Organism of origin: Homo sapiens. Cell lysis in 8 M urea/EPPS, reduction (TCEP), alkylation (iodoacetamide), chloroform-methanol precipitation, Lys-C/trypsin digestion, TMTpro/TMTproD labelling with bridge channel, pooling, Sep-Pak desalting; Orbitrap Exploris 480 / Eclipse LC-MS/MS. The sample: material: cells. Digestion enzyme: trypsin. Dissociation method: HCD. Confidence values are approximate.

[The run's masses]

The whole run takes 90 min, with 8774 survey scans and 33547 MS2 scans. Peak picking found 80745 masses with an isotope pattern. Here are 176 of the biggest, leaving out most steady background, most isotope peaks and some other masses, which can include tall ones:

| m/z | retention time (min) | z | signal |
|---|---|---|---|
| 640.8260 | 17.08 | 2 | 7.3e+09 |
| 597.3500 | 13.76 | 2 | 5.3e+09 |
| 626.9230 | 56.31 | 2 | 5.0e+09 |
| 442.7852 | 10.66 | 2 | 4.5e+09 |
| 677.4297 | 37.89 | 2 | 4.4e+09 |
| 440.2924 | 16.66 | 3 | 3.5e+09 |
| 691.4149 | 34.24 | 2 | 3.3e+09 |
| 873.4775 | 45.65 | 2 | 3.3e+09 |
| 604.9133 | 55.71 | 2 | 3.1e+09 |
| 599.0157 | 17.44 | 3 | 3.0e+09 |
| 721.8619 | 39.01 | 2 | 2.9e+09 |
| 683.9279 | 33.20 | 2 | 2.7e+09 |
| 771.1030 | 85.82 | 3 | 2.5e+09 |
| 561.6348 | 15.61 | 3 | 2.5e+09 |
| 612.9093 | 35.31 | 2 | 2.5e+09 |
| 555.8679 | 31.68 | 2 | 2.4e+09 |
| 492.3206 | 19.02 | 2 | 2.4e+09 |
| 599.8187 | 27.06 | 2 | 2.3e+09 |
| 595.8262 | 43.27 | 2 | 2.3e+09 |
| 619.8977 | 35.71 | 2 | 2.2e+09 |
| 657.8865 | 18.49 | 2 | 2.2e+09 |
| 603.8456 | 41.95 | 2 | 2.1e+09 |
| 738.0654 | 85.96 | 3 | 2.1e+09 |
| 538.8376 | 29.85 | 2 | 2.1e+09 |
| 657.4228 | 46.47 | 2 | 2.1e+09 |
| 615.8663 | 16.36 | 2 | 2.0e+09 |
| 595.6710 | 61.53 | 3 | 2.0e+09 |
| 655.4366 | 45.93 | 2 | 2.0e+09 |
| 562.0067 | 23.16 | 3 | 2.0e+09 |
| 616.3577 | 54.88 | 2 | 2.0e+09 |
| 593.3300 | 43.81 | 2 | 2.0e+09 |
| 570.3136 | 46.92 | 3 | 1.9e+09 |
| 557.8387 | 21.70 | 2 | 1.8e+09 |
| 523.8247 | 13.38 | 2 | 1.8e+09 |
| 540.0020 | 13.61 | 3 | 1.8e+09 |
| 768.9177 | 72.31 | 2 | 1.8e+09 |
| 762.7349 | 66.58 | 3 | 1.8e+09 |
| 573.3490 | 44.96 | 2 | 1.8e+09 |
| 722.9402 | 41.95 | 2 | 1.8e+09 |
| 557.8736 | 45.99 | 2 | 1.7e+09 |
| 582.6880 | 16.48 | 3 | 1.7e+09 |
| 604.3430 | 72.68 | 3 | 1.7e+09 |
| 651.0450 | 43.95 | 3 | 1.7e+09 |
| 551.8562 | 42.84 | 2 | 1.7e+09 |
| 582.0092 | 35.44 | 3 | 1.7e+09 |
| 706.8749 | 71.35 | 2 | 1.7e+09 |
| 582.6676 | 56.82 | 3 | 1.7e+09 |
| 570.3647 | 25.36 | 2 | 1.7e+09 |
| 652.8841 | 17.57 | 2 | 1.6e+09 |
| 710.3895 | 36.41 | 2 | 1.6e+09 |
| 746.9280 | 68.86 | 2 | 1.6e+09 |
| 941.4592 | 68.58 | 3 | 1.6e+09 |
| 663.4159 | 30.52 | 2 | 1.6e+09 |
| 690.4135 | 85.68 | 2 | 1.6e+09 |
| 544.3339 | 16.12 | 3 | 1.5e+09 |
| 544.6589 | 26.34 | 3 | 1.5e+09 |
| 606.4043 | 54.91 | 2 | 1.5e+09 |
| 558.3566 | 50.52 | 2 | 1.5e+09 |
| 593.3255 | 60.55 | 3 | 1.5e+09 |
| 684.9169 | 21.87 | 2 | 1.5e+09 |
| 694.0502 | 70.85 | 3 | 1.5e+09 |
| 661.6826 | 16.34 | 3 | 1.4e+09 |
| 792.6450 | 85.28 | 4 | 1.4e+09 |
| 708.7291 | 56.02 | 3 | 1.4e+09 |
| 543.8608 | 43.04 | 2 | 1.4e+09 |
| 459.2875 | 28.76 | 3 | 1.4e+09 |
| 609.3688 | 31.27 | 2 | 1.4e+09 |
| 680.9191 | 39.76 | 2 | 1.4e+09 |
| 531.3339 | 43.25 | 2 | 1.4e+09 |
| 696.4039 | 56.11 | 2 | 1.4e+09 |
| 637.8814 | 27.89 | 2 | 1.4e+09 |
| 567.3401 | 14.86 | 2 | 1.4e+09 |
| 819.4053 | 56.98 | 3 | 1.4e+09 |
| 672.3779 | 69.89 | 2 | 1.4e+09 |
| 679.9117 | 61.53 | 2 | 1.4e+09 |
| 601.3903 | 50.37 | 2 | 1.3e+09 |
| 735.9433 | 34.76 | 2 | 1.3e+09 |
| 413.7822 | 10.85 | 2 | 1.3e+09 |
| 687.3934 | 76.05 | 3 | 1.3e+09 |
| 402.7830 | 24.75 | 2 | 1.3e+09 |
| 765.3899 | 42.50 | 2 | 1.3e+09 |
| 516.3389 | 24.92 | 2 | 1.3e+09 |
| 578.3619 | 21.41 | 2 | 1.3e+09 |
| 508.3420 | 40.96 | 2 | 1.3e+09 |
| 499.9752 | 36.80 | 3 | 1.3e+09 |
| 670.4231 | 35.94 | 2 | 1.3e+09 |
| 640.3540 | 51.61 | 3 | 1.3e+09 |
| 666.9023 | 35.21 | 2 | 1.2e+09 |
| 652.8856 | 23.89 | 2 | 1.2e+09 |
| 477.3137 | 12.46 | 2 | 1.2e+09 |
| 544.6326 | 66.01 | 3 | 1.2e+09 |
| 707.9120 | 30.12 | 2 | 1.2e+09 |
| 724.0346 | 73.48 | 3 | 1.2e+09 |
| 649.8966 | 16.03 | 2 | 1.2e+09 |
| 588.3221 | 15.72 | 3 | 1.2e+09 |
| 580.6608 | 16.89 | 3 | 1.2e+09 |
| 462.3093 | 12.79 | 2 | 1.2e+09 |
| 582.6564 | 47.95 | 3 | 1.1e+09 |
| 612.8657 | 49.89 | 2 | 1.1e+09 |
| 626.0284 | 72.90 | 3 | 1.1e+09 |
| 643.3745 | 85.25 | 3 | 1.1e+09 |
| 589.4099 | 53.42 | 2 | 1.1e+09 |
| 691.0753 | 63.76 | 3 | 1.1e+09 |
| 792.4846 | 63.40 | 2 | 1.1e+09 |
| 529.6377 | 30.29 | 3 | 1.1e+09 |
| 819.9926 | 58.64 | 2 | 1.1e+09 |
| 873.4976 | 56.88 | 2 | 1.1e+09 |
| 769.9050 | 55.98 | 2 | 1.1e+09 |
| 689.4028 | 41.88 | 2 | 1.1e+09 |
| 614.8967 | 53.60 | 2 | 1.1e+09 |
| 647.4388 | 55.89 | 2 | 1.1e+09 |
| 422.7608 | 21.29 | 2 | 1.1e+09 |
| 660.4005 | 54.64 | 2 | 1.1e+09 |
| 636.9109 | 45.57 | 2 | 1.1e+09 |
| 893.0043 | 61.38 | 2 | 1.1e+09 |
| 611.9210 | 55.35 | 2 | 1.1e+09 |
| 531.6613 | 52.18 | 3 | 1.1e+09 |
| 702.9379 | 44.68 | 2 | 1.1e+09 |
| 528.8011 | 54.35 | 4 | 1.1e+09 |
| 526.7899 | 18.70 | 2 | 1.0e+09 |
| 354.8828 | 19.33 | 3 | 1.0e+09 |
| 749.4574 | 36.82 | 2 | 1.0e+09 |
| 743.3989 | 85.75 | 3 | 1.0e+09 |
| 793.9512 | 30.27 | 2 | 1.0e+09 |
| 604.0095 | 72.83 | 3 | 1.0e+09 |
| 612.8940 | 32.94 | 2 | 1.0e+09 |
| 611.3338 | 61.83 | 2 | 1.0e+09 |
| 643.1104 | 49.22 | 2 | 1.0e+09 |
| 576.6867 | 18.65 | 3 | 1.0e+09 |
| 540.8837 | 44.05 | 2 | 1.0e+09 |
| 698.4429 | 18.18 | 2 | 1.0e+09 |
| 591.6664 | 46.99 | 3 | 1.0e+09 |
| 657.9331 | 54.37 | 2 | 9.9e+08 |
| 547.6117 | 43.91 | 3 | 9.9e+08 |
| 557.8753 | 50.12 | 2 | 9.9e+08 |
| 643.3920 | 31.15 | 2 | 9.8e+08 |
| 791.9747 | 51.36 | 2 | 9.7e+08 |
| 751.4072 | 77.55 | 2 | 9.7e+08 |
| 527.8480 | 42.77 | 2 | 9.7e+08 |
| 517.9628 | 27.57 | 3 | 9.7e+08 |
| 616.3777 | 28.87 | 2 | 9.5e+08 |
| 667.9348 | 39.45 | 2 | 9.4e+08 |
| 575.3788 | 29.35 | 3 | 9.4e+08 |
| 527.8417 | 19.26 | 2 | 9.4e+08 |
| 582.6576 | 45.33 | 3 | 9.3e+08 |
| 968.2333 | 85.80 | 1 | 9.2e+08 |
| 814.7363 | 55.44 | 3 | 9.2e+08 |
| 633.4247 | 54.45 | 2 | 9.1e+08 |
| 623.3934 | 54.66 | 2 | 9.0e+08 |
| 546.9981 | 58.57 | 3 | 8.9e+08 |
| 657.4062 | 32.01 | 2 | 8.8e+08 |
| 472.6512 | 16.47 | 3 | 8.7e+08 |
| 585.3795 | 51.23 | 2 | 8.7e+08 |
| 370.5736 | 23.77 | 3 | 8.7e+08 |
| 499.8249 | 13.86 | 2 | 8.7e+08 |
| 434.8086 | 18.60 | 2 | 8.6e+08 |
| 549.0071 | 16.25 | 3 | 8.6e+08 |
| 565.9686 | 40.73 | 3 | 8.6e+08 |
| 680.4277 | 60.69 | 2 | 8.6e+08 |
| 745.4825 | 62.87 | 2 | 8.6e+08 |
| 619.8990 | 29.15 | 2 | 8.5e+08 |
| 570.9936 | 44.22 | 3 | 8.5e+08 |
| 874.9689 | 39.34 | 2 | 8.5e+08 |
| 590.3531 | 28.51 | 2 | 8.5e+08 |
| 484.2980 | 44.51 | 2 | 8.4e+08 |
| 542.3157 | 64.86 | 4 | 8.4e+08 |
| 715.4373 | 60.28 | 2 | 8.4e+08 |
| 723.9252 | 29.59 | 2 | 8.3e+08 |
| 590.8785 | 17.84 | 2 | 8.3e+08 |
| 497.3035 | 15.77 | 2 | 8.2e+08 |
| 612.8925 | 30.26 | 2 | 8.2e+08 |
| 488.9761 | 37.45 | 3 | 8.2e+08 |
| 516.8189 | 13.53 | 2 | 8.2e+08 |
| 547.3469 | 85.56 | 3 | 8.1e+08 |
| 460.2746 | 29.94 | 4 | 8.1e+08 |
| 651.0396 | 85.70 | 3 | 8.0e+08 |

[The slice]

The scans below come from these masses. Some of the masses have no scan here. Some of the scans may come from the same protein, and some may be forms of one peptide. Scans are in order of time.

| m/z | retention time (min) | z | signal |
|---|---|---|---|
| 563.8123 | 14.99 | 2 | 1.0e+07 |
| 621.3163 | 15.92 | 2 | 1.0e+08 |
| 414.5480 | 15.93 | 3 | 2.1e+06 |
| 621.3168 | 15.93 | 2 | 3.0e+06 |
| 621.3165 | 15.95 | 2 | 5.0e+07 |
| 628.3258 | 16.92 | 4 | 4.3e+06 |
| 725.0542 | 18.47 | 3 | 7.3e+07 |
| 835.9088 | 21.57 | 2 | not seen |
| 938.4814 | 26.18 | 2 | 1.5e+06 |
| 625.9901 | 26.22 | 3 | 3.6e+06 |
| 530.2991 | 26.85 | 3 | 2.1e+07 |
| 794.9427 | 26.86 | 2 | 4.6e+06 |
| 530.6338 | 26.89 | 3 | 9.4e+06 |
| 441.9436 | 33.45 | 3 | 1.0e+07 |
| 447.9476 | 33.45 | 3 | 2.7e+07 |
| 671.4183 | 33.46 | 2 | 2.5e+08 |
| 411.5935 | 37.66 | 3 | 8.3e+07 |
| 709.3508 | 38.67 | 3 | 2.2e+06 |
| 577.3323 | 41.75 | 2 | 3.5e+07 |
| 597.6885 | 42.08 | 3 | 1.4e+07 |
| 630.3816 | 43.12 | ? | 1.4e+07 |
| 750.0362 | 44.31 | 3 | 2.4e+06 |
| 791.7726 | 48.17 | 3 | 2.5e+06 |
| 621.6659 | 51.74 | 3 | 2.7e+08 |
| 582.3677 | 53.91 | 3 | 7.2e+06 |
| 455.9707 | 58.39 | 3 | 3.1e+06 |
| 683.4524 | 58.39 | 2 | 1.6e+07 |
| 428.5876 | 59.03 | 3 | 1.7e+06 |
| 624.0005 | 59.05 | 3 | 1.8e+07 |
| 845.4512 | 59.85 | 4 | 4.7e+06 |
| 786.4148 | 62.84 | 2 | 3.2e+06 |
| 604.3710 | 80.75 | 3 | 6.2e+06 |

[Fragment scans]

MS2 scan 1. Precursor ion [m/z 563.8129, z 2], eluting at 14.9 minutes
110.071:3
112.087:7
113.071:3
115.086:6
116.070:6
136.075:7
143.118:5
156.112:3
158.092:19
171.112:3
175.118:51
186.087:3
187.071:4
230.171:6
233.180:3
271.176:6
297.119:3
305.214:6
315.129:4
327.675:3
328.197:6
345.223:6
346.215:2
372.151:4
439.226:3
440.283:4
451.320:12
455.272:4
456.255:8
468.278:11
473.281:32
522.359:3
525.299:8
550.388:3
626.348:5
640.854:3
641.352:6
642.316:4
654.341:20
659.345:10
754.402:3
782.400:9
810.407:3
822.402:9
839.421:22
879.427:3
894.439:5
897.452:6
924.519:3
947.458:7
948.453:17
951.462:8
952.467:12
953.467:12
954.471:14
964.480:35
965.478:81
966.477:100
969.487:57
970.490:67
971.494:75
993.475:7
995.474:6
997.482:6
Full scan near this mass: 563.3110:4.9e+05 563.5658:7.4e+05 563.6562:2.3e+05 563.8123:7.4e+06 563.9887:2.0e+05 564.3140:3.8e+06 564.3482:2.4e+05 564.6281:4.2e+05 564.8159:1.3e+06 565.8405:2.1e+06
Labelled peaks:
  112.087 imm(R-NH3)
  136.075 imm(Y)
  158.092 y1-NH3
  175.118 y1
  271.176 y2-NH3
  297.119 internal GEQ-H2O
  305.214 intact tag
  315.129 internal GEQ
  328.197 y3-NH3
  345.223 y3
  372.151 internal GEQG
  440.283 a1
  455.272 y4-H2O
  456.255 y4-NH3
  468.278 b1
  473.281 y4
  525.299 b2
  626.348 a3
  642.316 y6-NH3
  654.341 b3
  659.345 y6
  754.402 a4
  782.400 b4
  822.402 b5-NH3
  839.421 b5
Possible peptides:
* [+304.2071]-YGEQGLR (confident, 99%)
Source protein: DnaJ homolog subfamily A member 2 (DNAJA2, O60884)

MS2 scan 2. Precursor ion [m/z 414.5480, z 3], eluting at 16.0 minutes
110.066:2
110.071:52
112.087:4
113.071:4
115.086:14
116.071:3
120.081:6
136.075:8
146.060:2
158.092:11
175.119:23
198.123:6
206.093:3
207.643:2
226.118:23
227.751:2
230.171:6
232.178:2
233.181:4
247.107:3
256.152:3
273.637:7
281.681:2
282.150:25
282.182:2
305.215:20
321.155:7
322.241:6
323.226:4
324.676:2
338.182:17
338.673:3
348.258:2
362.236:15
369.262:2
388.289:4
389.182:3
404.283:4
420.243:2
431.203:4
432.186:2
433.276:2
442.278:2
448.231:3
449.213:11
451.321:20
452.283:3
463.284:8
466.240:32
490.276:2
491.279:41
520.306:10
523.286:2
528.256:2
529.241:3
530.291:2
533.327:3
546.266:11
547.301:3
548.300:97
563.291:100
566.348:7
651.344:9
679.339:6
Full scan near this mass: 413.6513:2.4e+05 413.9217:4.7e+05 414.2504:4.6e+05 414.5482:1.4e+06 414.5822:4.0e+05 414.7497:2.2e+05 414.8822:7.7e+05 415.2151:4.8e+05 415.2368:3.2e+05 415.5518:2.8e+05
Labelled peaks:
  112.087 imm(R-NH3)
  136.075 imm(Y)
  158.092 y1-NH3
  175.119 y1
  198.123 internal PQ-CO
  226.118 internal PQ
  273.637 y4-NH3(2+)
  282.150 y4(2+)
  305.215 intact tag
  321.155 y2-NH3
  338.182 y2
  362.236 b1
  389.182 internal PQY
  432.186 y7-NH3(2+)
  448.231 y3-H2O
  449.213 y3-NH3
  463.284 a2
  466.240 y3
  491.279 b2
  520.306 a3
  530.291 b3-H2O
  546.266 y4-NH3
  548.300 b3
  563.291 y4
  651.344 a4
  679.339 b4
Possible peptides:
* [+304.2071]-GEGMPQYR (confident, 99%)
Source protein: DnaJ homolog subfamily A member 2 (DNAJA2, O60884)

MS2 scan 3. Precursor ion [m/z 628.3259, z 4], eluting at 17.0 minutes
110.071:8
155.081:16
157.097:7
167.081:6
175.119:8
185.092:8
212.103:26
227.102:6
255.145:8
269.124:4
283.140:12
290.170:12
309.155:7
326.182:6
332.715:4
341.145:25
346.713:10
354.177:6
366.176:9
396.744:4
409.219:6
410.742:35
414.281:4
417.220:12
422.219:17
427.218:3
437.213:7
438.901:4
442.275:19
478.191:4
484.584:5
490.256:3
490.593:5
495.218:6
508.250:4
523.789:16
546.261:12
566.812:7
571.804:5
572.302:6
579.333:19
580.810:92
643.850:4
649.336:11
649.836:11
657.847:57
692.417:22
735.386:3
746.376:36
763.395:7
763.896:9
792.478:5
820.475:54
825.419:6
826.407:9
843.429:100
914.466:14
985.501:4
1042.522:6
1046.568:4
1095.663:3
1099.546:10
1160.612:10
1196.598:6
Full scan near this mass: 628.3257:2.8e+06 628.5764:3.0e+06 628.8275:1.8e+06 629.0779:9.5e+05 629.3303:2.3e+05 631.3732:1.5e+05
Labelled peaks:
  110.071 imm(H)
  155.081 internal PG
  157.097 internal PS-CO
  167.081 internal PS-H2O
  175.119 y1
  185.092 internal PS
  212.103 internal NP
  227.102 internal PE
  269.124 internal NPG
  283.140 internal PGGA
  290.170 b2(2+)
  309.155 internal PGPG
  341.145 internal PEN
  346.713 b3(2+)
  354.177 internal PGGAA
  366.176 internal NPGP
  410.742 b4(2+)
  414.281 a1
  417.220 y3
  422.219 y7(2+)
  427.218 internal PSLE
  437.213 internal PGPGGA
  438.901 b9(3+)
  442.275 b1
  490.256 b11(3+)
  490.593 b11(3+) M+1
  495.218 internal PENPG
  523.789 b6(2+)
  546.261 y4
  571.804 b7-H2O(2+)
  572.302 b7-NH3(2+)
  579.333 b2
  580.810 b7(2+)
  649.336 b9-NH3(2+)
  649.836 b9-NH3(2+) M+1
  657.847 b9(2+)
  692.417 b3
  746.376 y6
  763.395 b12(2+)
  763.896 b12(2+) M+1
  792.478 a4
  820.475 b4
  825.419 y7-H2O
  826.407 y7-NH3
  843.429 y7
  914.466 y8
  985.501 y9
  1042.522 y10
  1046.568 b6
  1099.546 y11
  1160.612 b7
  1196.598 y12
Possible peptides:
* [+304.2071]-HHLQPENPGPGGAAPSLEQNR (confident, 99%)
Source protein: Ribosomal RNA processing protein 1 homolog B (RRP1B, Q14684)

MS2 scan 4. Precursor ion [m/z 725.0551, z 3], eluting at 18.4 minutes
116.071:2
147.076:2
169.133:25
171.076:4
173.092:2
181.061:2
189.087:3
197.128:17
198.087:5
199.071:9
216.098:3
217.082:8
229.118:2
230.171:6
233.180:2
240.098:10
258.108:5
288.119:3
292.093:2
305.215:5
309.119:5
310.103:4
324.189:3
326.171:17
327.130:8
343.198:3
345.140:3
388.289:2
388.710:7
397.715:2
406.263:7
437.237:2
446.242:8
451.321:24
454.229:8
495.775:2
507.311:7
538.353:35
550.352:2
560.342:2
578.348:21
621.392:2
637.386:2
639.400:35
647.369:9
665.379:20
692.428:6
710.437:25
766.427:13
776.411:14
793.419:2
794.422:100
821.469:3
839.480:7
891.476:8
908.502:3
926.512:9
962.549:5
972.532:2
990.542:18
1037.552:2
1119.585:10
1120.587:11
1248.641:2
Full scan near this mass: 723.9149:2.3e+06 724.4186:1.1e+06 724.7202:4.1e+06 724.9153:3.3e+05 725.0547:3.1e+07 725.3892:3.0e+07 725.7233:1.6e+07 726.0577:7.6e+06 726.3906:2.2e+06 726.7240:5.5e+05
Labelled peaks:
  169.133 internal PV-CO
  171.076 internal TS-H2O
  173.092 internal TA
  189.087 internal TS
  197.128 internal PV
  198.087 internal QS-H2O
  199.071 internal SE-H2O
  216.098 internal QS
  217.082 internal SE
  229.118 internal VE
  240.098 internal EQ-H2O
  258.108 internal EQ
  288.119 internal ASE
  305.215 intact tag
  326.171 internal EPV
  327.130 internal EQS-H2O
  345.140 internal EQS
  406.263 b1
  451.321 y1
  454.229 internal PVEQ
  507.311 b2
  538.353 y2
  550.352 a3
  560.342 b3-H2O
  578.348 b3
  621.392 y3-H2O
  637.386 a4
  639.400 y3
  647.369 b4-H2O
  665.379 b4
  692.428 y4-H2O
  710.437 y4
  766.427 a5
  776.411 b5-H2O
  794.422 b5
  821.469 y5-H2O
  839.480 y5
  891.476 b6
  908.502 y6-H2O
  926.512 y6
  962.549 a7
  972.532 b7-H2O
  990.542 b7
  1037.552 y7-NH3
  1119.585 b8
  1120.587 b8 M+1
Possible peptides:
* [+304.2071]-TTASEPVEQSEATSK[+304.2071] (confident, 99%)
Source protein: Pre-mRNA-splicing regulator WTAP (WTAP, Q15007)

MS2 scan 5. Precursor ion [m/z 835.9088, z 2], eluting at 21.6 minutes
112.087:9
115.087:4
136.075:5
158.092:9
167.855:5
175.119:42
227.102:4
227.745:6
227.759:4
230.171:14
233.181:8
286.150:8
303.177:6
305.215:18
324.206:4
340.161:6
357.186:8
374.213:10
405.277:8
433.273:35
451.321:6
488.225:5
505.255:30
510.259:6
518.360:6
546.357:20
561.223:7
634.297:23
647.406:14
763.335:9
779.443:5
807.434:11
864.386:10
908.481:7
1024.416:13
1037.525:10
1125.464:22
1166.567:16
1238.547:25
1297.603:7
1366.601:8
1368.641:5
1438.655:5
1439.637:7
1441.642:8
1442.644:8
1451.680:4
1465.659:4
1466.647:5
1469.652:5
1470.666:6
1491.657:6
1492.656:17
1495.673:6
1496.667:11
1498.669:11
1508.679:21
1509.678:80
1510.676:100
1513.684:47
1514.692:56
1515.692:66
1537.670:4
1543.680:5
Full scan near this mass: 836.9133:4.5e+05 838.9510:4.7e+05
Labelled peaks:
  112.087 imm(R-NH3)
  158.092 y1-NH3
  175.119 y1
  286.150 y2-NH3
  303.177 y2
  305.215 intact tag
  357.186 y3-NH3
  374.213 y3
  405.277 a1
  433.273 b1
  488.225 y4-NH3
  505.255 y4
  518.360 a2
  546.357 b2
  634.297 y5
  647.406 b3
  763.335 y6
  779.443 a4
  807.434 b4
  864.386 y7
  908.481 b5
  1024.416 y8
  1037.525 b6
  1125.464 y9
  1166.567 b7
  1238.547 y10
  1297.603 b8
  1368.641 b9
Possible peptides:
* [+304.2071]-QLTC[+57.0215]TEEMAQR (confident, 99%)
Source protein: Na(+)/H(+) exchange regulatory cofactor NHE-RF2 (NHERF2, Q15599)

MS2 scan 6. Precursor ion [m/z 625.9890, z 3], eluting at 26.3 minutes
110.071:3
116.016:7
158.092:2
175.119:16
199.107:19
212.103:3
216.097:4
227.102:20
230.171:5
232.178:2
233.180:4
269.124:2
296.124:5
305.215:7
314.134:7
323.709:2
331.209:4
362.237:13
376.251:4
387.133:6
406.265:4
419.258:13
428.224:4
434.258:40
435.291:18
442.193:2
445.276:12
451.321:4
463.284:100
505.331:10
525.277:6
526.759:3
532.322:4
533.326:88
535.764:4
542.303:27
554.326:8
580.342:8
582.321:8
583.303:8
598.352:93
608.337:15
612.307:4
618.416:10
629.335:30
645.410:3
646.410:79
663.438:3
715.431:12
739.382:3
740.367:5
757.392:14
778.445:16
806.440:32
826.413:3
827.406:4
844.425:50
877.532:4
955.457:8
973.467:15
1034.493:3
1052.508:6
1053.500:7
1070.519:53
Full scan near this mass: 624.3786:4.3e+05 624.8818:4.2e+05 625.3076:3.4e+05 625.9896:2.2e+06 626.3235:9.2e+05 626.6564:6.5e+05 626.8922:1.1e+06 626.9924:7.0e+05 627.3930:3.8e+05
Labelled peaks:
  158.092 y1-NH3
  175.119 y1
  199.107 internal PE-CO
  212.103 internal PN
  216.097 internal SQ
  227.102 internal PE
  269.124 internal PNG
  296.124 internal PES-H2O
  305.215 intact tag
  314.134 internal PES
  331.209 y3
  387.133 internal C[+57.0215]PE
  406.265 a1
  428.224 y4-NH3
  434.258 b1
  442.193 internal PESQ
  505.331 a2
  525.277 y5-NH3
  526.759 y10-H2O(2+)
  533.326 b2
  535.764 y10(2+)
  542.303 y5
  612.307 y6-NH3
  618.416 a3
  629.335 y6
  646.410 b3
  739.382 y7-H2O
  740.367 y7-NH3
  757.392 y7
  778.445 a4
  806.440 b4
  826.413 y8-H2O
  827.406 y8-NH3
  844.425 y8
  955.457 y9-H2O
  973.467 y9
  1052.508 y10-H2O
  1053.500 y10-NH3
  1070.519 y10
Possible peptides:
* [+304.2071]-EVLC[+57.0215]PESQSPNGVR (confident, 99%)
Source protein: Ribosomal RNA processing protein 1 homolog B (RRP1B, Q14684)

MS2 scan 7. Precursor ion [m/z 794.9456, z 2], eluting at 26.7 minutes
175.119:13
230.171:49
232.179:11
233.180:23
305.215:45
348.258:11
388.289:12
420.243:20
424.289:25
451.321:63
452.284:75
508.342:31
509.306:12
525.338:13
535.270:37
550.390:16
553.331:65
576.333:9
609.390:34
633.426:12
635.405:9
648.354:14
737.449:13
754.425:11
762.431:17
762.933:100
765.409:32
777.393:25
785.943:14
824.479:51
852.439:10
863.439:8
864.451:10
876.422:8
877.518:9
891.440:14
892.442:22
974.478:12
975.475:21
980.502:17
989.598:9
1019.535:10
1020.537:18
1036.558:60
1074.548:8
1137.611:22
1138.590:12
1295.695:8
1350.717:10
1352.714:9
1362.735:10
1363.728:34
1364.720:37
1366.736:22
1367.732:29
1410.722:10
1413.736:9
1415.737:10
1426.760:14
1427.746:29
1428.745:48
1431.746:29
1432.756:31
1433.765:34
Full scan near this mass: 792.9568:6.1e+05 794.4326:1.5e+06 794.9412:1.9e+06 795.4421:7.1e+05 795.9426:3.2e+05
Labelled peaks:
  305.215 intact tag
  424.289 a1
  451.321 y1
  452.284 b1
  508.342 y2
  525.338 a2
  553.331 b2
  609.390 y3
  737.449 y4
  765.409 b4
  785.943 prec-H2O(2+)
  824.479 y5
  852.439 b5
  980.502 b6
  1019.535 y7-NH3
  1036.558 y7
  1137.611 y8
Possible peptides:
* [+304.2071]-FTPDSQTGK[+304.2071] (confident, 99%)
Source protein: Pre-mRNA-splicing regulator WTAP (WTAP, Q15007)

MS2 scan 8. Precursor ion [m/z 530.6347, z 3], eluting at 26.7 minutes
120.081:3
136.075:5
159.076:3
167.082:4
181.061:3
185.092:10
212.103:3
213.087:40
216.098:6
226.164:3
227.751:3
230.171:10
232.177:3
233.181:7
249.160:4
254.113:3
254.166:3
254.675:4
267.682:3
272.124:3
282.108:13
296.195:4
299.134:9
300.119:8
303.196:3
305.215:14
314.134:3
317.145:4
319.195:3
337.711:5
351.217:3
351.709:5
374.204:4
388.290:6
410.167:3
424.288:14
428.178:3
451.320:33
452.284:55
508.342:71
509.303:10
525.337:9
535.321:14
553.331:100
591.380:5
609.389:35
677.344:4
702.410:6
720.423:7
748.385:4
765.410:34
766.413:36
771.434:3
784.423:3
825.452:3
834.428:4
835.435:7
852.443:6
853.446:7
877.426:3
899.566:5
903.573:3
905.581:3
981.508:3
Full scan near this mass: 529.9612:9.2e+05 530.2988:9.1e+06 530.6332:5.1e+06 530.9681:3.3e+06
Labelled peaks:
  120.081 imm(F)
  159.076 internal TG
  185.092 internal PD-CO
  213.087 internal PD
  216.098 internal SQ
  226.164 y1(2+)
  254.675 y2(2+)
  282.108 internal PDS-H2O
  296.195 y3-H2O(2+)
  299.134 internal SQT-H2O
  300.119 internal PDS
  305.215 intact tag
  314.134 internal TPD
  317.145 internal SQT
  424.288 a1
  428.178 internal PDSQ
  451.320 y1
  452.284 b1
  508.342 y2
  525.337 a2
  535.321 b2-H2O
  553.331 b2
  591.380 y3-H2O
  609.389 y3
  720.423 y4-NH3
  765.410 b4
  766.413 b4 M+1
  834.428 b5-H2O
  835.435 b5-H2O M+1
  852.443 b5
  853.446 b5 M+1
Possible peptides:
* [+304.2071]-FTPDSQTGK[+304.2071] isolated at M+1 (confident, 99%)
Source protein: Pre-mRNA-splicing regulator WTAP (WTAP, Q15007)

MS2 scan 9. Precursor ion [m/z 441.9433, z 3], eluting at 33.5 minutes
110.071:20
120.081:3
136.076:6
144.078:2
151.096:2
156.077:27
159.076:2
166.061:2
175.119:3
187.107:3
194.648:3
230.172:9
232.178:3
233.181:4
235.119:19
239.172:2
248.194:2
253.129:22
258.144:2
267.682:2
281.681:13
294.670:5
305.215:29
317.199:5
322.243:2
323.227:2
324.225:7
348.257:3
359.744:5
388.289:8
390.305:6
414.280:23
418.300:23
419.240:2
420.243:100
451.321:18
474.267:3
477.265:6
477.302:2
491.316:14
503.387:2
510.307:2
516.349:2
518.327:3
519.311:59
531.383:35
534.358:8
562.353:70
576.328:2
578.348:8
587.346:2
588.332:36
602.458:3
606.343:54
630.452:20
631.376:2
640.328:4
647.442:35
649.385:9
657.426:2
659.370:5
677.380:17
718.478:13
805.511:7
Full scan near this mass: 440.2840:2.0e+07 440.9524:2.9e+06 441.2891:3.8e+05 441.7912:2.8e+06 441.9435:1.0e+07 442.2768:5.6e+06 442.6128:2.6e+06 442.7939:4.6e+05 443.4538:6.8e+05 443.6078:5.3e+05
Labelled peaks:
  159.076 internal SA
  187.107 internal VS
  258.144 internal VSA
  267.682 y2(2+)
  305.215 intact tag
  324.225 y3(2+)
  359.744 y4(2+)
  420.243 b1
  451.321 y1
  491.316 a2
  516.349 y2-H2O
  519.311 b2
  534.358 y2
  578.348 a3
  588.332 b3-H2O
  606.343 b3
  647.442 y3
  649.385 a4
  659.370 b4-H2O
  677.380 b4
  718.478 y4
  805.511 y5
Possible peptides:
* [+304.2071]-DVSALT[-18.0106]K[+304.2071] (fairly confident, 90%)
Source protein: RNA-binding protein PNO1 (PNO1, Q9NRX1)

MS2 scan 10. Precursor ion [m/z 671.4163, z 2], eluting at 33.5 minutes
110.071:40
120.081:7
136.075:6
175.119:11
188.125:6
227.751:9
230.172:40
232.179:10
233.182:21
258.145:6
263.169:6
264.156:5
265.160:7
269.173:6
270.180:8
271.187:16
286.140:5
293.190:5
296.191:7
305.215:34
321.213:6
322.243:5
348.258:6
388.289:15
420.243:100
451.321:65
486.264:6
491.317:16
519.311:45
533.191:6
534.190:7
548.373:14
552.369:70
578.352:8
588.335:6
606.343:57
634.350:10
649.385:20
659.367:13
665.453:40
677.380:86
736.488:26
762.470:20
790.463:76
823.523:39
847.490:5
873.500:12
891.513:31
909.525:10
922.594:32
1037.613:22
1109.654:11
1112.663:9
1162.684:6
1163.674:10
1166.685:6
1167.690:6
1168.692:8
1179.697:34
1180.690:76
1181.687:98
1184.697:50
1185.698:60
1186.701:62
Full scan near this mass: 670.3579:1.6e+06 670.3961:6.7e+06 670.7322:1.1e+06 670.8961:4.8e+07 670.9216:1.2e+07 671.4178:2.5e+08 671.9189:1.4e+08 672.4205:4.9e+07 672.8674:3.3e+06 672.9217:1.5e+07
Relative to scan 9, the neutral mass is about 18.01 Da heavier. The peaks in common include scan 9's b1, b2, b3, b4 and y1. Shifted by that mass: that scan's y2 to 552.369, y3 to 665.453, y4 to 736.488, y5 to 823.523.
Labelled peaks:
  258.145 internal VSA
  305.215 intact tag
  420.243 b1
  451.321 y1
  491.317 a2
  519.311 b2
  552.369 y2
  578.352 a3
  588.335 b3-H2O
  606.343 b3
  649.385 a4
  659.367 b4-H2O
  665.453 y3
  677.380 b4
  736.488 y4
  762.470 a5
  790.463 b5
  823.523 y5
  873.500 b6-H2O
  891.513 b6
  922.594 y6
Possible peptides:
* [+304.2071]-DVSALTK[+304.2071] (confident, 99%)
Source protein: RNA-binding protein PNO1 (PNO1, Q9NRX1)

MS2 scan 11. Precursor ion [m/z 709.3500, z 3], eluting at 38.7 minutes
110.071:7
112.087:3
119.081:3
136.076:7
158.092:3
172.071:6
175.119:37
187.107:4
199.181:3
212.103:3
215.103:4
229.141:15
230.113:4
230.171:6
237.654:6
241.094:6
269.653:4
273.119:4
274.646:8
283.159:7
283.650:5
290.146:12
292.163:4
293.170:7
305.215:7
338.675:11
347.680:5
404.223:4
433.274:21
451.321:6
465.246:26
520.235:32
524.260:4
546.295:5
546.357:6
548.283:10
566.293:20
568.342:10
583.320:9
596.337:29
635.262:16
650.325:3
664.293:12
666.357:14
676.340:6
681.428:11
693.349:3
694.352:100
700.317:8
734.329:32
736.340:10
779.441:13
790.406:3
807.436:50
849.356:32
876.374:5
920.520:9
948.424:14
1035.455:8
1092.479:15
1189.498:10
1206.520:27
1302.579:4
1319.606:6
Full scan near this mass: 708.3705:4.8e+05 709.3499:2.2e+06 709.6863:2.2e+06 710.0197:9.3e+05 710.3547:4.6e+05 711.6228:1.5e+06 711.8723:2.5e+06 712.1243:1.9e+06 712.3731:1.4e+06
Labelled peaks:
  112.087 imm(R-NH3)
  158.092 y1-NH3
  172.071 internal NG
  175.119 y1
  187.107 internal SV
  212.103 internal TQ-H2O
  215.103 internal VD
  230.113 internal TQ
  273.119 y2-NH3
  290.146 y2
  305.215 intact tag
  465.246 b1
  520.235 y4
  548.283 b2-H2O
  566.293 b2
  635.262 y5
  666.357 a3
  676.340 b3-H2O
  694.352 b3
  734.329 y6
  779.441 a4
  790.406 b4-NH3
  807.436 b4
  849.356 y7
  920.520 b5
  948.424 y8
  1035.455 y9
  1092.479 y10
  1189.498 y11-NH3
  1206.520 y11
  1302.579 y12-NH3
  1319.606 y12
Possible peptides:
* [+304.2071]-C[+57.0215]TQIINGSVDVDTEDR (confident, 99%)
Source protein: ARL14 effector protein (ARL14EP, Q8N8R7)

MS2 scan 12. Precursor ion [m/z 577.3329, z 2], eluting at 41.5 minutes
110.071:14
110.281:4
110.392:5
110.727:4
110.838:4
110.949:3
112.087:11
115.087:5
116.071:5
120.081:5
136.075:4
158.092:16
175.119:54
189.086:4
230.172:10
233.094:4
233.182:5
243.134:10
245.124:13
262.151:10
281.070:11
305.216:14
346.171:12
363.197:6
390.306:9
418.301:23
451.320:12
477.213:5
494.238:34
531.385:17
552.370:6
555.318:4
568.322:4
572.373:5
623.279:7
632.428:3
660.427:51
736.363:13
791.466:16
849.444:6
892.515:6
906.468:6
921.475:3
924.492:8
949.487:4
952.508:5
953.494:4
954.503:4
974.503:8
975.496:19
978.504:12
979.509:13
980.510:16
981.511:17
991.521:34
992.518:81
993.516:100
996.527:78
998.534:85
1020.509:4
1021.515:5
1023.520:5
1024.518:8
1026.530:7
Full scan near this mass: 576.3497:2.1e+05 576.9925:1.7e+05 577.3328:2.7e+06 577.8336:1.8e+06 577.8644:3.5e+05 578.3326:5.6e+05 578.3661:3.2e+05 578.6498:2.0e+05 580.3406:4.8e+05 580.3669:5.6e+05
Labelled peaks:
  112.087 imm(R-NH3)
  158.092 y1-NH3
  175.119 y1
  245.124 y2-NH3
  262.151 y2
  305.216 intact tag
  346.171 y3-NH3
  363.197 y3
  390.306 a1
  418.301 b1
  477.213 y4-NH3
  494.238 y4
  531.385 b2
  568.322 prec-H2O(2+)
  623.279 y5
  632.428 a3
  660.427 b3
  736.363 y6
  791.466 b4
  892.515 b5
Possible peptides:
* [+304.2071]-LLEMTSR (confident, 99%)
Source protein: Ribosomal RNA processing protein 1 homolog B (RRP1B, Q14684)

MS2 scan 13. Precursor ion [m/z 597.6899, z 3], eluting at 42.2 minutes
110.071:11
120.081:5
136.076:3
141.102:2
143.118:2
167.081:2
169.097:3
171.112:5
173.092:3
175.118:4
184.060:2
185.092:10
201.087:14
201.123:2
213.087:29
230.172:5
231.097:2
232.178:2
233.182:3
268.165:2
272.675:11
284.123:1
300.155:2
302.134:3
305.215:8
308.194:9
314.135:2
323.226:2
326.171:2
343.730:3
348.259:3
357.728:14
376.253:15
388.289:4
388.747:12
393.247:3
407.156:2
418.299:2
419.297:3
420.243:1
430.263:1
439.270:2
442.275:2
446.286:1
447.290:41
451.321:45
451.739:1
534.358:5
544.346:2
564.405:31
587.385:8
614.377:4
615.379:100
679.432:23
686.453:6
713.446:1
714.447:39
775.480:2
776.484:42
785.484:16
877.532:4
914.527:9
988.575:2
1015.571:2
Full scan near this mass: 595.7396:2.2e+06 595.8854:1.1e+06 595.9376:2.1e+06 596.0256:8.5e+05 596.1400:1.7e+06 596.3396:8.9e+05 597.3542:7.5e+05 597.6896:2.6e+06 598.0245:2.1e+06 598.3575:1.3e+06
Labelled peaks:
  141.102 internal AP-CO
  143.118 internal AV-CO
  169.097 internal AP
  171.112 internal AV
  173.092 internal AE-CO
  185.092 internal PD-CO
  201.087 internal AE
  213.087 internal PD
  231.097 internal ET
  268.165 internal PAV
  284.123 internal AET-H2O
  300.155 internal VAE
  302.134 internal AET
  305.215 intact tag
  314.135 internal TPD
  326.171 internal PDI
  348.259 a1
  376.253 b1
  388.747 y4(2+)
  419.297 a2
  430.263 y5-H2O(2+)
  439.270 y5(2+)
  447.290 b2
  451.321 y1
  544.346 b3
  564.405 y2
  587.385 a4
  615.379 b4
  679.432 y3
  686.453 a5
  714.447 b5
  776.484 y4
  785.484 b6
  877.532 y5
  914.527 b7
  1015.571 b8
Possible peptides:
* [+304.2071]-AAPAVAETPDIK[+304.2071] (confident, 99%)
Source protein: Small ribosomal subunit protein uS7 (RPS5, P46782)

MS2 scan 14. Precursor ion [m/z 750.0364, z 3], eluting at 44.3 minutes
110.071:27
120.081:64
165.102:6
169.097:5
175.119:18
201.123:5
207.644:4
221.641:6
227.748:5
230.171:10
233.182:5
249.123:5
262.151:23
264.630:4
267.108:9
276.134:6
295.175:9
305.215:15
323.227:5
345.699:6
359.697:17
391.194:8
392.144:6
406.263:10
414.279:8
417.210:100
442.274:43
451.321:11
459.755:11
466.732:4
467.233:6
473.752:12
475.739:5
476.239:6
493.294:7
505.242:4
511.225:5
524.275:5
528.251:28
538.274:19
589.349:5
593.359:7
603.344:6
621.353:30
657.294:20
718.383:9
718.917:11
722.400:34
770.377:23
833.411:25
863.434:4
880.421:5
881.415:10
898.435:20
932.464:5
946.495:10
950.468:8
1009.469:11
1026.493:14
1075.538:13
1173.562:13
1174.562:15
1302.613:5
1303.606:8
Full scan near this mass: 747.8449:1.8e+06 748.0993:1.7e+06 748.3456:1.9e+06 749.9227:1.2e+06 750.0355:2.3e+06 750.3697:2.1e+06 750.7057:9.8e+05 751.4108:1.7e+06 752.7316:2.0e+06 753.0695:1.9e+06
Labelled peaks:
  110.071 imm(H)
  120.081 imm(F)
  175.119 y1
  221.641 b1(2+)
  262.151 y2
  264.630 y4(2+)
  267.108 internal EH
  276.134 internal FQ
  295.175 b2(2+)
  305.215 intact tag
  359.697 b3(2+)
  391.194 y3
  392.144 internal FED
  414.279 a1
  417.210 b4(2+)
  442.274 b1
  473.752 b5(2+)
  505.242 y8-NH3(2+)
  511.225 y4-NH3
  528.251 y4
  538.274 b6(2+)
  589.349 b2
  657.294 y5
  718.383 b3
  770.377 y6
  833.411 b4
  880.421 y7-H2O
  881.415 y7-NH3
  898.435 y7
  946.495 b5
  1009.469 y8-NH3
  1026.493 y8
  1075.538 b6
  1173.562 y9
  1174.562 y9 M+1
  1302.613 y10
  1303.606 y10 M+1
Possible peptides:
* [+304.2071]-HFEDLEFQQLEHESR (confident, 99%)
Source protein: Pleckstrin homology-like domain family B member 2 (PHLDB2, Q86SQ0)

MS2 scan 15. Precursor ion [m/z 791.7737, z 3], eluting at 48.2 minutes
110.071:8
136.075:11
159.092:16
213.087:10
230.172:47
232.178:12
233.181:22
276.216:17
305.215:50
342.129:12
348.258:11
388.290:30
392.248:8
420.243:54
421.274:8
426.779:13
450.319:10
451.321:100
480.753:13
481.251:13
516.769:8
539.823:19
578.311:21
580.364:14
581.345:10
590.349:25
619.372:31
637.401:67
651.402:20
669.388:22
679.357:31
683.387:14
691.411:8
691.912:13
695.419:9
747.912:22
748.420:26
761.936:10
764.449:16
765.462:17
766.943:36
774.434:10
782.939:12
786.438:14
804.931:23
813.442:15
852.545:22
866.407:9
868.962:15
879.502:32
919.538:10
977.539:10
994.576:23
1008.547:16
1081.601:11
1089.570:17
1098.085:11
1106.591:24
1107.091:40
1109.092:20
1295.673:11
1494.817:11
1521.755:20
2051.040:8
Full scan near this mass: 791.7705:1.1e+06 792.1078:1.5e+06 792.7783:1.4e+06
Labelled peaks:
  159.092 imm(W)
  305.215 intact tag
  392.248 a1
  420.243 b1
  426.779 b2(2+)
  451.321 y1
  539.823 b4(2+)
  581.345 b5-H2O(2+)
  590.349 b5(2+)
  637.401 y2
  683.387 b6(2+)
  747.912 b7(2+)
  748.420 b7(2+) M+1
  765.462 y3
  804.931 b8(2+)
  852.545 b2
  868.962 b9(2+)
  879.502 y4
  977.539 y10(2+)
  1008.547 y5
  1295.673 y7
  1494.817 b7
Possible peptides:
* [+304.2071]-DK[+304.2071]PETWENQWK[+304.2071] (confident, 99%)
Source protein: Methylsterol monooxygenase 1 (MSMO1, Q15800)

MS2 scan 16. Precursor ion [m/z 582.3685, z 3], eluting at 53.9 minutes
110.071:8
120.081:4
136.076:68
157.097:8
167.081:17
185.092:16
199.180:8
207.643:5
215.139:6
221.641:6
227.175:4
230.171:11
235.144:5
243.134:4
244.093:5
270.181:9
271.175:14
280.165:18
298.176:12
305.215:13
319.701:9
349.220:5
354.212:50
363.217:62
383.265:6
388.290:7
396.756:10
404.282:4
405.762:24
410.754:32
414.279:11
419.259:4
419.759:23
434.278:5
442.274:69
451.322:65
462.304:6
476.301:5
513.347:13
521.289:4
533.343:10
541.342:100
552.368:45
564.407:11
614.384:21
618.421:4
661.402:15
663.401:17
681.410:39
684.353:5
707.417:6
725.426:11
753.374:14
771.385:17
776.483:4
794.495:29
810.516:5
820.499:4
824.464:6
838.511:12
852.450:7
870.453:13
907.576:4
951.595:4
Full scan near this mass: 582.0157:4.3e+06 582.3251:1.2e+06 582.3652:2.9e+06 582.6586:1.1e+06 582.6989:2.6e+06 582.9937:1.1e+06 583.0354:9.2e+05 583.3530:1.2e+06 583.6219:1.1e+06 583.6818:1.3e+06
Labelled peaks:
  110.071 imm(H)
  157.097 internal PS-CO
  167.081 internal PS-H2O
  185.092 internal PS
  199.180 internal LI-CO
  215.139 internal LE-CO
  221.641 b1(2+)
  227.175 internal LI
  243.134 internal LE
  271.175 b2(2+)
  280.165 internal PSL-H2O
  298.176 internal PSL
  305.215 intact tag
  319.701 b3(2+)
  354.212 b4-H2O(2+)
  363.217 b4(2+)
  410.754 b5-H2O(2+)
  414.279 a1
  419.759 b5(2+)
  442.274 b1
  451.322 y1
  476.301 b6(2+)
  513.347 a2
  541.342 b2
  552.368 y2
  663.401 y3-H2O
  681.410 y3
  707.417 b4-H2O
  725.426 b4
  776.483 y4-H2O
  794.495 y4
  810.516 a5
  820.499 b5-H2O
  838.511 b5
  907.576 y5
  951.595 b6
Possible peptides:
* [+304.2071]-HVPSLILETK[+304.2071] (confident, 99%)
Source protein: Acetoacetyl-CoA synthetase (AACS, Q86V21)

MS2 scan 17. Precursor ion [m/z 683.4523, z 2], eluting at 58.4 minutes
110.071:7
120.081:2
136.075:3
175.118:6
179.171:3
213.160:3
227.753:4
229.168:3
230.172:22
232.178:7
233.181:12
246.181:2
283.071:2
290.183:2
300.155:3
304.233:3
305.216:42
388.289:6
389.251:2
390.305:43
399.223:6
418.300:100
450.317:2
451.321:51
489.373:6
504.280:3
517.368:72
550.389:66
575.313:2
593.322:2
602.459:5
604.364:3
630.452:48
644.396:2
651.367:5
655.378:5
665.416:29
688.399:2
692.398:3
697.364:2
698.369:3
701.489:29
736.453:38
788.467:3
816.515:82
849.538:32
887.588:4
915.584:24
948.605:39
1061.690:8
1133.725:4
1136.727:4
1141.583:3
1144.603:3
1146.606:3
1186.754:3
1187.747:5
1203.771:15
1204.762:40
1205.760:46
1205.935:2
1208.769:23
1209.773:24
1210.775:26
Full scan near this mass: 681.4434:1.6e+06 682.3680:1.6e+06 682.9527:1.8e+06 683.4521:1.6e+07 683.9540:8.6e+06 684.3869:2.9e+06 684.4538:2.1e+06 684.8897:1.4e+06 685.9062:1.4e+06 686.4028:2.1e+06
Labelled peaks:
  213.160 internal VL
  300.155 internal LAD
  305.216 intact tag
  390.305 a1
  399.223 internal VLAD
  418.300 b1
  451.321 y1
  489.373 a2
  517.368 b2
  550.389 y2
  602.459 a3
  630.452 b3
  665.416 y3
  701.489 b4
  736.453 y4
  816.515 b5
  849.538 y5
  887.588 a6
  915.584 b6
  948.605 y6
Possible peptides:
* [+304.2071]-IVLADVK[+304.2071] (fairly confident, 90%)
* [+304.2071]-IVIADVK[+304.2071] (doubtful, 10%)
Source protein: RNA-binding protein PNO1 (PNO1, Q9NRX1) (or a close relative)

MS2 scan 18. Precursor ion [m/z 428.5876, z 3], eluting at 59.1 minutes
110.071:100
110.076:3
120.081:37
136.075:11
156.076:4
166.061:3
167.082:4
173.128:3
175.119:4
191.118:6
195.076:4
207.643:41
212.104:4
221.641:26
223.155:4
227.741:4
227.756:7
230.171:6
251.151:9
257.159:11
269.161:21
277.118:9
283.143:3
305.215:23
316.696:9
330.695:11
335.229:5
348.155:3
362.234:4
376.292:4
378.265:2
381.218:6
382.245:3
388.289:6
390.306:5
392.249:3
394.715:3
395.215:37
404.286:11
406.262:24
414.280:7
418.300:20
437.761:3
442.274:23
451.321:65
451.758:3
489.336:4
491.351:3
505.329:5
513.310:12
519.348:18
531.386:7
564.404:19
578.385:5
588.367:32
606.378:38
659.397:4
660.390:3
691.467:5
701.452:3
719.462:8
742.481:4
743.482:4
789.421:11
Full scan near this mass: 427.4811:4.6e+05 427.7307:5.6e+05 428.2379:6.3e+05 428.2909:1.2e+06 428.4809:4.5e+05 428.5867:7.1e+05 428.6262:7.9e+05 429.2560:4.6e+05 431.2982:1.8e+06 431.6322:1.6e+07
Labelled peaks:
  110.071 imm(H)
  120.081 imm(F)
  221.641 b1(2+)
  251.151 y2-H2O
  257.159 b2(2+)
  269.161 y2
  305.215 intact tag
  330.695 b3(2+)
  348.155 internal AFE
  382.245 y3
  395.215 b4(2+)
  414.280 a1
  442.274 b1
  451.758 b5(2+)
  513.310 b2
  789.421 b4
Possible peptides:
* [+304.2071]-HAFEIIHL (fairly confident, 95%)
Source protein: Small ribosomal subunit protein uS7 (RPS5, P46782)

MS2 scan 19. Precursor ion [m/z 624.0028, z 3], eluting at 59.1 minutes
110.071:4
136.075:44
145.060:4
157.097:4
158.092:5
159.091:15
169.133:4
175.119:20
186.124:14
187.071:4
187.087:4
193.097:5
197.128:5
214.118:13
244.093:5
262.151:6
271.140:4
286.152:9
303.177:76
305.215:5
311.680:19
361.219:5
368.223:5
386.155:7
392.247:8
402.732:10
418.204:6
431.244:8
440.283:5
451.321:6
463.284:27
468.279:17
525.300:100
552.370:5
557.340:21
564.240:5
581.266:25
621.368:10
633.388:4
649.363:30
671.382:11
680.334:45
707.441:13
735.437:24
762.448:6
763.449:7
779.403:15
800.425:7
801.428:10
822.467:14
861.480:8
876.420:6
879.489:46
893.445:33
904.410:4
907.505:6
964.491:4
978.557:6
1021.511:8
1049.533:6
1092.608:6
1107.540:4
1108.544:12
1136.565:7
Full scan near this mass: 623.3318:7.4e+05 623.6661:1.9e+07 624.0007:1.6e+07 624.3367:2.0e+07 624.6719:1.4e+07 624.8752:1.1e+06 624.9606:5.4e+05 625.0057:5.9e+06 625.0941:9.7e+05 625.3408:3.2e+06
Labelled peaks:
  136.075 imm(Y)
  158.092 y1-NH3
  159.091 imm(W)
  175.119 y1
  262.151 y2
  305.215 intact tag
  361.219 y3
  392.247 b1
  463.284 b2
  557.340 y5
  621.368 a3
  649.363 b3
  671.382 y6
  762.448 b4
  763.449 b4 M+1
  800.425 y7
  801.428 y7 M+1
  1107.540 y10
  1108.544 y10 M+1
Possible peptides:
* [+304.2071]-SAWLSGYENPVVSR isolated at M+1 (confident, 99%)
Source protein: Prolyl 4-hydroxylase subunit alpha-1 (P4HA1, P13674)

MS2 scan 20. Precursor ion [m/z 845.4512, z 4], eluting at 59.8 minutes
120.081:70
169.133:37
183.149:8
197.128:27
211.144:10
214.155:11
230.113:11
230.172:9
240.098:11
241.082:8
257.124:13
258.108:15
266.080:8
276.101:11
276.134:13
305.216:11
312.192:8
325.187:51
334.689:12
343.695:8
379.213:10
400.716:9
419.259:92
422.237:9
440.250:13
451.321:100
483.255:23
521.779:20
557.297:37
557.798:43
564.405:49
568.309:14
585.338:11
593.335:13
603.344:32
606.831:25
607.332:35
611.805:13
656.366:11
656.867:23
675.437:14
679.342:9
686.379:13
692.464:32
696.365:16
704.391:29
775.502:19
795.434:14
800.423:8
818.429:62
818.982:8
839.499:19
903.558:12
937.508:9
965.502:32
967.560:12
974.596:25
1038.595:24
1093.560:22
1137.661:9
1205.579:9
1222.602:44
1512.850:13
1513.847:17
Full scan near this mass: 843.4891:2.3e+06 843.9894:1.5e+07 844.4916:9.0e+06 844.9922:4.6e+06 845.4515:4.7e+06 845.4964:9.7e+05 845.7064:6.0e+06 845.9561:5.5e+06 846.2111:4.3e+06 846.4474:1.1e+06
Labelled peaks:
  120.081 imm(F)
  169.133 internal PV-CO
  183.149 internal PL-CO
  197.128 internal PV
  211.144 internal PL
  230.113 internal TQ
  240.098 internal QE-H2O
  257.124 internal QQ
  258.108 internal QE
  276.101 internal QM[+15.9949]
  276.134 internal FQ
  305.216 intact tag
  312.192 internal PLT
  325.187 internal PVQ
  419.259 b1
  422.237 internal PVQP
  440.250 internal QPLT
  451.321 y1
  564.405 y2
  568.309 internal PLTQQ
  585.338 b3-H2O
  603.344 b3
  675.437 y3-NH3
  686.379 b4-H2O
  692.464 y3
  696.365 internal PLTQQQ
  704.391 b4
  775.502 y4-CH4SO
  800.423 b5-H2O
  818.429 b5
  839.499 y4
  903.558 y5-CH4SO
  937.508 a6
  965.502 b6
  967.560 y5
  974.596 y6-CH4SO
  1038.595 y6
  1093.560 b7
  1137.661 y7
  1205.579 b8-NH3
  1222.602 b8
Possible peptides:
* [+304.2071]-NPSTNFQEPVQPLTQQQVAQM[+15.9949]QLK[+304.2071] (fairly confident, 90%)
Source protein: Spermidine synthase (SRM, P19623)

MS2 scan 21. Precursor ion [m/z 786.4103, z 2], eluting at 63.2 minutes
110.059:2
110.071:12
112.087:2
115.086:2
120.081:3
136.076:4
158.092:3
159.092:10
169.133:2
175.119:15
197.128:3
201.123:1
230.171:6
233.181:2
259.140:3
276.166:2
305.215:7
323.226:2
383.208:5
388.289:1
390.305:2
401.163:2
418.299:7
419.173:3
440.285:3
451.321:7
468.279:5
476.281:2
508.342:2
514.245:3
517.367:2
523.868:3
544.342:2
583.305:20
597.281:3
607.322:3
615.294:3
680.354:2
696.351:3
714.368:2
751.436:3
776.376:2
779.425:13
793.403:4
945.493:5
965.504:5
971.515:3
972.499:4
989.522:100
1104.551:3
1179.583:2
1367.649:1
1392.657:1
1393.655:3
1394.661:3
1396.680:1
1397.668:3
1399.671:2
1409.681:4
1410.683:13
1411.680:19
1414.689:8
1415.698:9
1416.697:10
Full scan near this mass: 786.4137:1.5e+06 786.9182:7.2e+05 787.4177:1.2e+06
Labelled peaks:
  112.087 imm(R-NH3)
  136.076 imm(Y)
  158.092 y1-NH3
  159.092 imm(W)
  169.133 internal PV-CO
  175.119 y1
  197.128 internal PV
  201.123 internal TV
  259.140 y2-NH3
  276.166 y2
  305.215 intact tag
  383.208 internal PVW
  401.163 internal WMT-H2O
  419.173 internal WMT
  440.285 a1
  468.279 b1
  476.281 y4
  514.245 internal PVWM
  583.305 b2
  607.322 y5
  615.294 internal PVWMT
  680.354 b3
  714.368 internal PVWMTV
  751.436 a4
  776.376 y6-NH3
  779.425 b4
  793.403 y6
  965.504 b5
  971.515 y8-H2O
  972.499 y8-NH3
  989.522 y8
  1104.551 y9
  1179.583 b7-H2O
Possible peptides:
* [+304.2071]-YDPVWMTVTR (fairly confident, 90%)
Source protein: DNA repair protein complementing XP-C cells (XPC, Q01831)

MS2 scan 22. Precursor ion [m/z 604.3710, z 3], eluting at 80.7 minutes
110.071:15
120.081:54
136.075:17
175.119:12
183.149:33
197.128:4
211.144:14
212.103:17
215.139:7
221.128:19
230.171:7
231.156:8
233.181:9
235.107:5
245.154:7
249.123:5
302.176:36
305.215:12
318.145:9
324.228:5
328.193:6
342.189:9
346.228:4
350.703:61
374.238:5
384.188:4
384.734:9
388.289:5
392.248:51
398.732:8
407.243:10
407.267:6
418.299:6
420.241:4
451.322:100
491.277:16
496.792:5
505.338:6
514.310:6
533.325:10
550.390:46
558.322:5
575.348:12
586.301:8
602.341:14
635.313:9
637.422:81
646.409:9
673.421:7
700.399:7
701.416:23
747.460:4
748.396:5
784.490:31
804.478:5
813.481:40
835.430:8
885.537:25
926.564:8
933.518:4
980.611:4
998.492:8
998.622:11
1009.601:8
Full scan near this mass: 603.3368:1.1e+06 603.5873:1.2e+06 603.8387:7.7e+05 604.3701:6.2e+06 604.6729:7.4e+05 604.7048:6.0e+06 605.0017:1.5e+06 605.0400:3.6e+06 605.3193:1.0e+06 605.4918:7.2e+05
Labelled peaks:
  120.081 imm(F)
  183.149 internal PL-CO
  197.128 internal LT-H2O
  211.144 internal PL
  212.103 internal PN
  215.139 internal LT
  221.128 internal TF-CO
  235.107 internal FS
  249.123 internal TF
  305.215 intact tag
  324.228 internal PLL
  392.248 b1
  451.322 y1
  550.390 y2
  575.348 a3
  637.422 y3
  700.399 b4
  784.490 y4
  813.481 b5
  885.537 y5
  926.564 b6
  980.611 y6-H2O
  998.622 y6
  1009.601 b7-H2O
Possible peptides:
* [+304.2071]-SPNPLLTFSVK[+304.2071] (confident, 99%)
Source protein: Pleckstrin homology-like domain family B member 2 (PHLDB2, Q86SQ0)

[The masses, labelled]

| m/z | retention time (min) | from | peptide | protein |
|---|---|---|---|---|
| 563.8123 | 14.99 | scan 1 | [+304.2071]-YGEQGLR | DNAJA2 |
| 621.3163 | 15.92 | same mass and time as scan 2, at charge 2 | [+304.2071]-GEGMPQYR | DNAJA2 |
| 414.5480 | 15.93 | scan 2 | [+304.2071]-GEGMPQYR | DNAJA2 |
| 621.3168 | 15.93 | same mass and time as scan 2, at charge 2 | [+304.2071]-GEGMPQYR | DNAJA2 |
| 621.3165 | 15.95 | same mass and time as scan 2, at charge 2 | [+304.2071]-GEGMPQYR | DNAJA2 |
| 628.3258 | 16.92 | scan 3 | [+304.2071]-HHLQPENPGPGGAAPSLEQNR | RRP1B |
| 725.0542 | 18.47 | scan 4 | [+304.2071]-TTASEPVEQSEATSK[+304.2071] | WTAP |
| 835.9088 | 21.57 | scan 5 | [+304.2071]-QLTC[+57.0215]TEEMAQR | NHERF2 |
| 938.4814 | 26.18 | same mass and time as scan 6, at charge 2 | [+304.2071]-EVLC[+57.0215]PESQSPNGVR | RRP1B |
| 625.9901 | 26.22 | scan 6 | [+304.2071]-EVLC[+57.0215]PESQSPNGVR | RRP1B |
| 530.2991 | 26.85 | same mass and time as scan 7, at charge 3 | [+304.2071]-FTPDSQTGK[+304.2071] | WTAP |
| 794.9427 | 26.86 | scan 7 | [+304.2071]-FTPDSQTGK[+304.2071] | WTAP |
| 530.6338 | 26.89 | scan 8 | [+304.2071]-FTPDSQTGK[+304.2071] isolated at M+1 | WTAP |
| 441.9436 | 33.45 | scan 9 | [+304.2071]-DVSALT[-18.0106]K[+304.2071] | PNO1 |
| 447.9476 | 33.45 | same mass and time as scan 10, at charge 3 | [+304.2071]-DVSALTK[+304.2071] | PNO1 |
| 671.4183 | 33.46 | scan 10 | [+304.2071]-DVSALTK[+304.2071] | PNO1 |
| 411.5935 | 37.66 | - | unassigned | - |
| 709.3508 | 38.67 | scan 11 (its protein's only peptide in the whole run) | [+304.2071]-C[+57.0215]TQIINGSVDVDTEDR | ARL14EP (rests on one peptide) |
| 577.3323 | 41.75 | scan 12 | [+304.2071]-LLEMTSR | RRP1B |
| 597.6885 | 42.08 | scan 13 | [+304.2071]-AAPAVAETPDIK[+304.2071] | RPS5 |
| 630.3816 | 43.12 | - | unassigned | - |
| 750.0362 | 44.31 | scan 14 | [+304.2071]-HFEDLEFQQLEHESR | PHLDB2 |
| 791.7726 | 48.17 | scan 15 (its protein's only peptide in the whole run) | [+304.2071]-DK[+304.2071]PETWENQWK[+304.2071] | MSMO1 (rests on one peptide) |
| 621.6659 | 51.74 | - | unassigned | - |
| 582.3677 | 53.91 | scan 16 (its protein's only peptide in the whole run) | [+304.2071]-HVPSLILETK[+304.2071] | AACS (rests on one peptide) |
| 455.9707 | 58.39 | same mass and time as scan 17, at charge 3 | [+304.2071]-IVLADVK[+304.2071] | PNO1 (or a close relative) |
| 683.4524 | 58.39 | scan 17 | [+304.2071]-IVLADVK[+304.2071] | PNO1 (or a close relative) |
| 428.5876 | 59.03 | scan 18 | [+304.2071]-HAFEIIHL | RPS5 |
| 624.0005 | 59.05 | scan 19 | [+304.2071]-SAWLSGYENPVVSR isolated at M+1 | P4HA1 |
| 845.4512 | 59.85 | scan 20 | [+304.2071]-NPSTNFQEPVQPLTQQQVAQM[+15.9949]QLK[+304.2071] | SRM |
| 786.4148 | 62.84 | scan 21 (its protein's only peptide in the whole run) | [+304.2071]-YDPVWMTVTR | XPC (rests on one peptide) |
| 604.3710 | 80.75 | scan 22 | [+304.2071]-SPNPLLTFSVK[+304.2071] | PHLDB2 |

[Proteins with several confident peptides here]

- Scans 1 and 2: 2 peptides of DnaJ homolog subfamily A member 2 (DNAJA2, O60884). These scans cover residues 69-75 and 314-321 of its 412 residues.
- Scans 3, 6 and 12: 3 peptides of Ribosomal RNA processing protein 1 homolog B (RRP1B, Q14684). These scans cover residues 152-165, 307-313 and 407-427 of its 758 residues.
- Scans 4, 7 and 8: 2 peptides of Pre-mRNA-splicing regulator WTAP (WTAP, Q15007). These scans cover residues 147-155 and 254-268 of its 396 residues.
- Scans 9, 10 and 17: 2 peptides of RNA-binding protein PNO1 (PNO1, Q9NRX1). These scans cover residues 126-132 and 202-208 of its 252 residues. 1 of the peptides could also come from a close relative.
- Scans 13 and 18: 2 peptides of Small ribosomal subunit protein uS7 (RPS5, P46782). These scans cover residues 7-18 and 95-102 of its 204 residues.
- Scans 14 and 22: 2 peptides of Pleckstrin homology-like domain family B member 2 (PHLDB2, Q86SQ0). These scans cover residues 721-735 and 1208-1218 of its 1253 residues.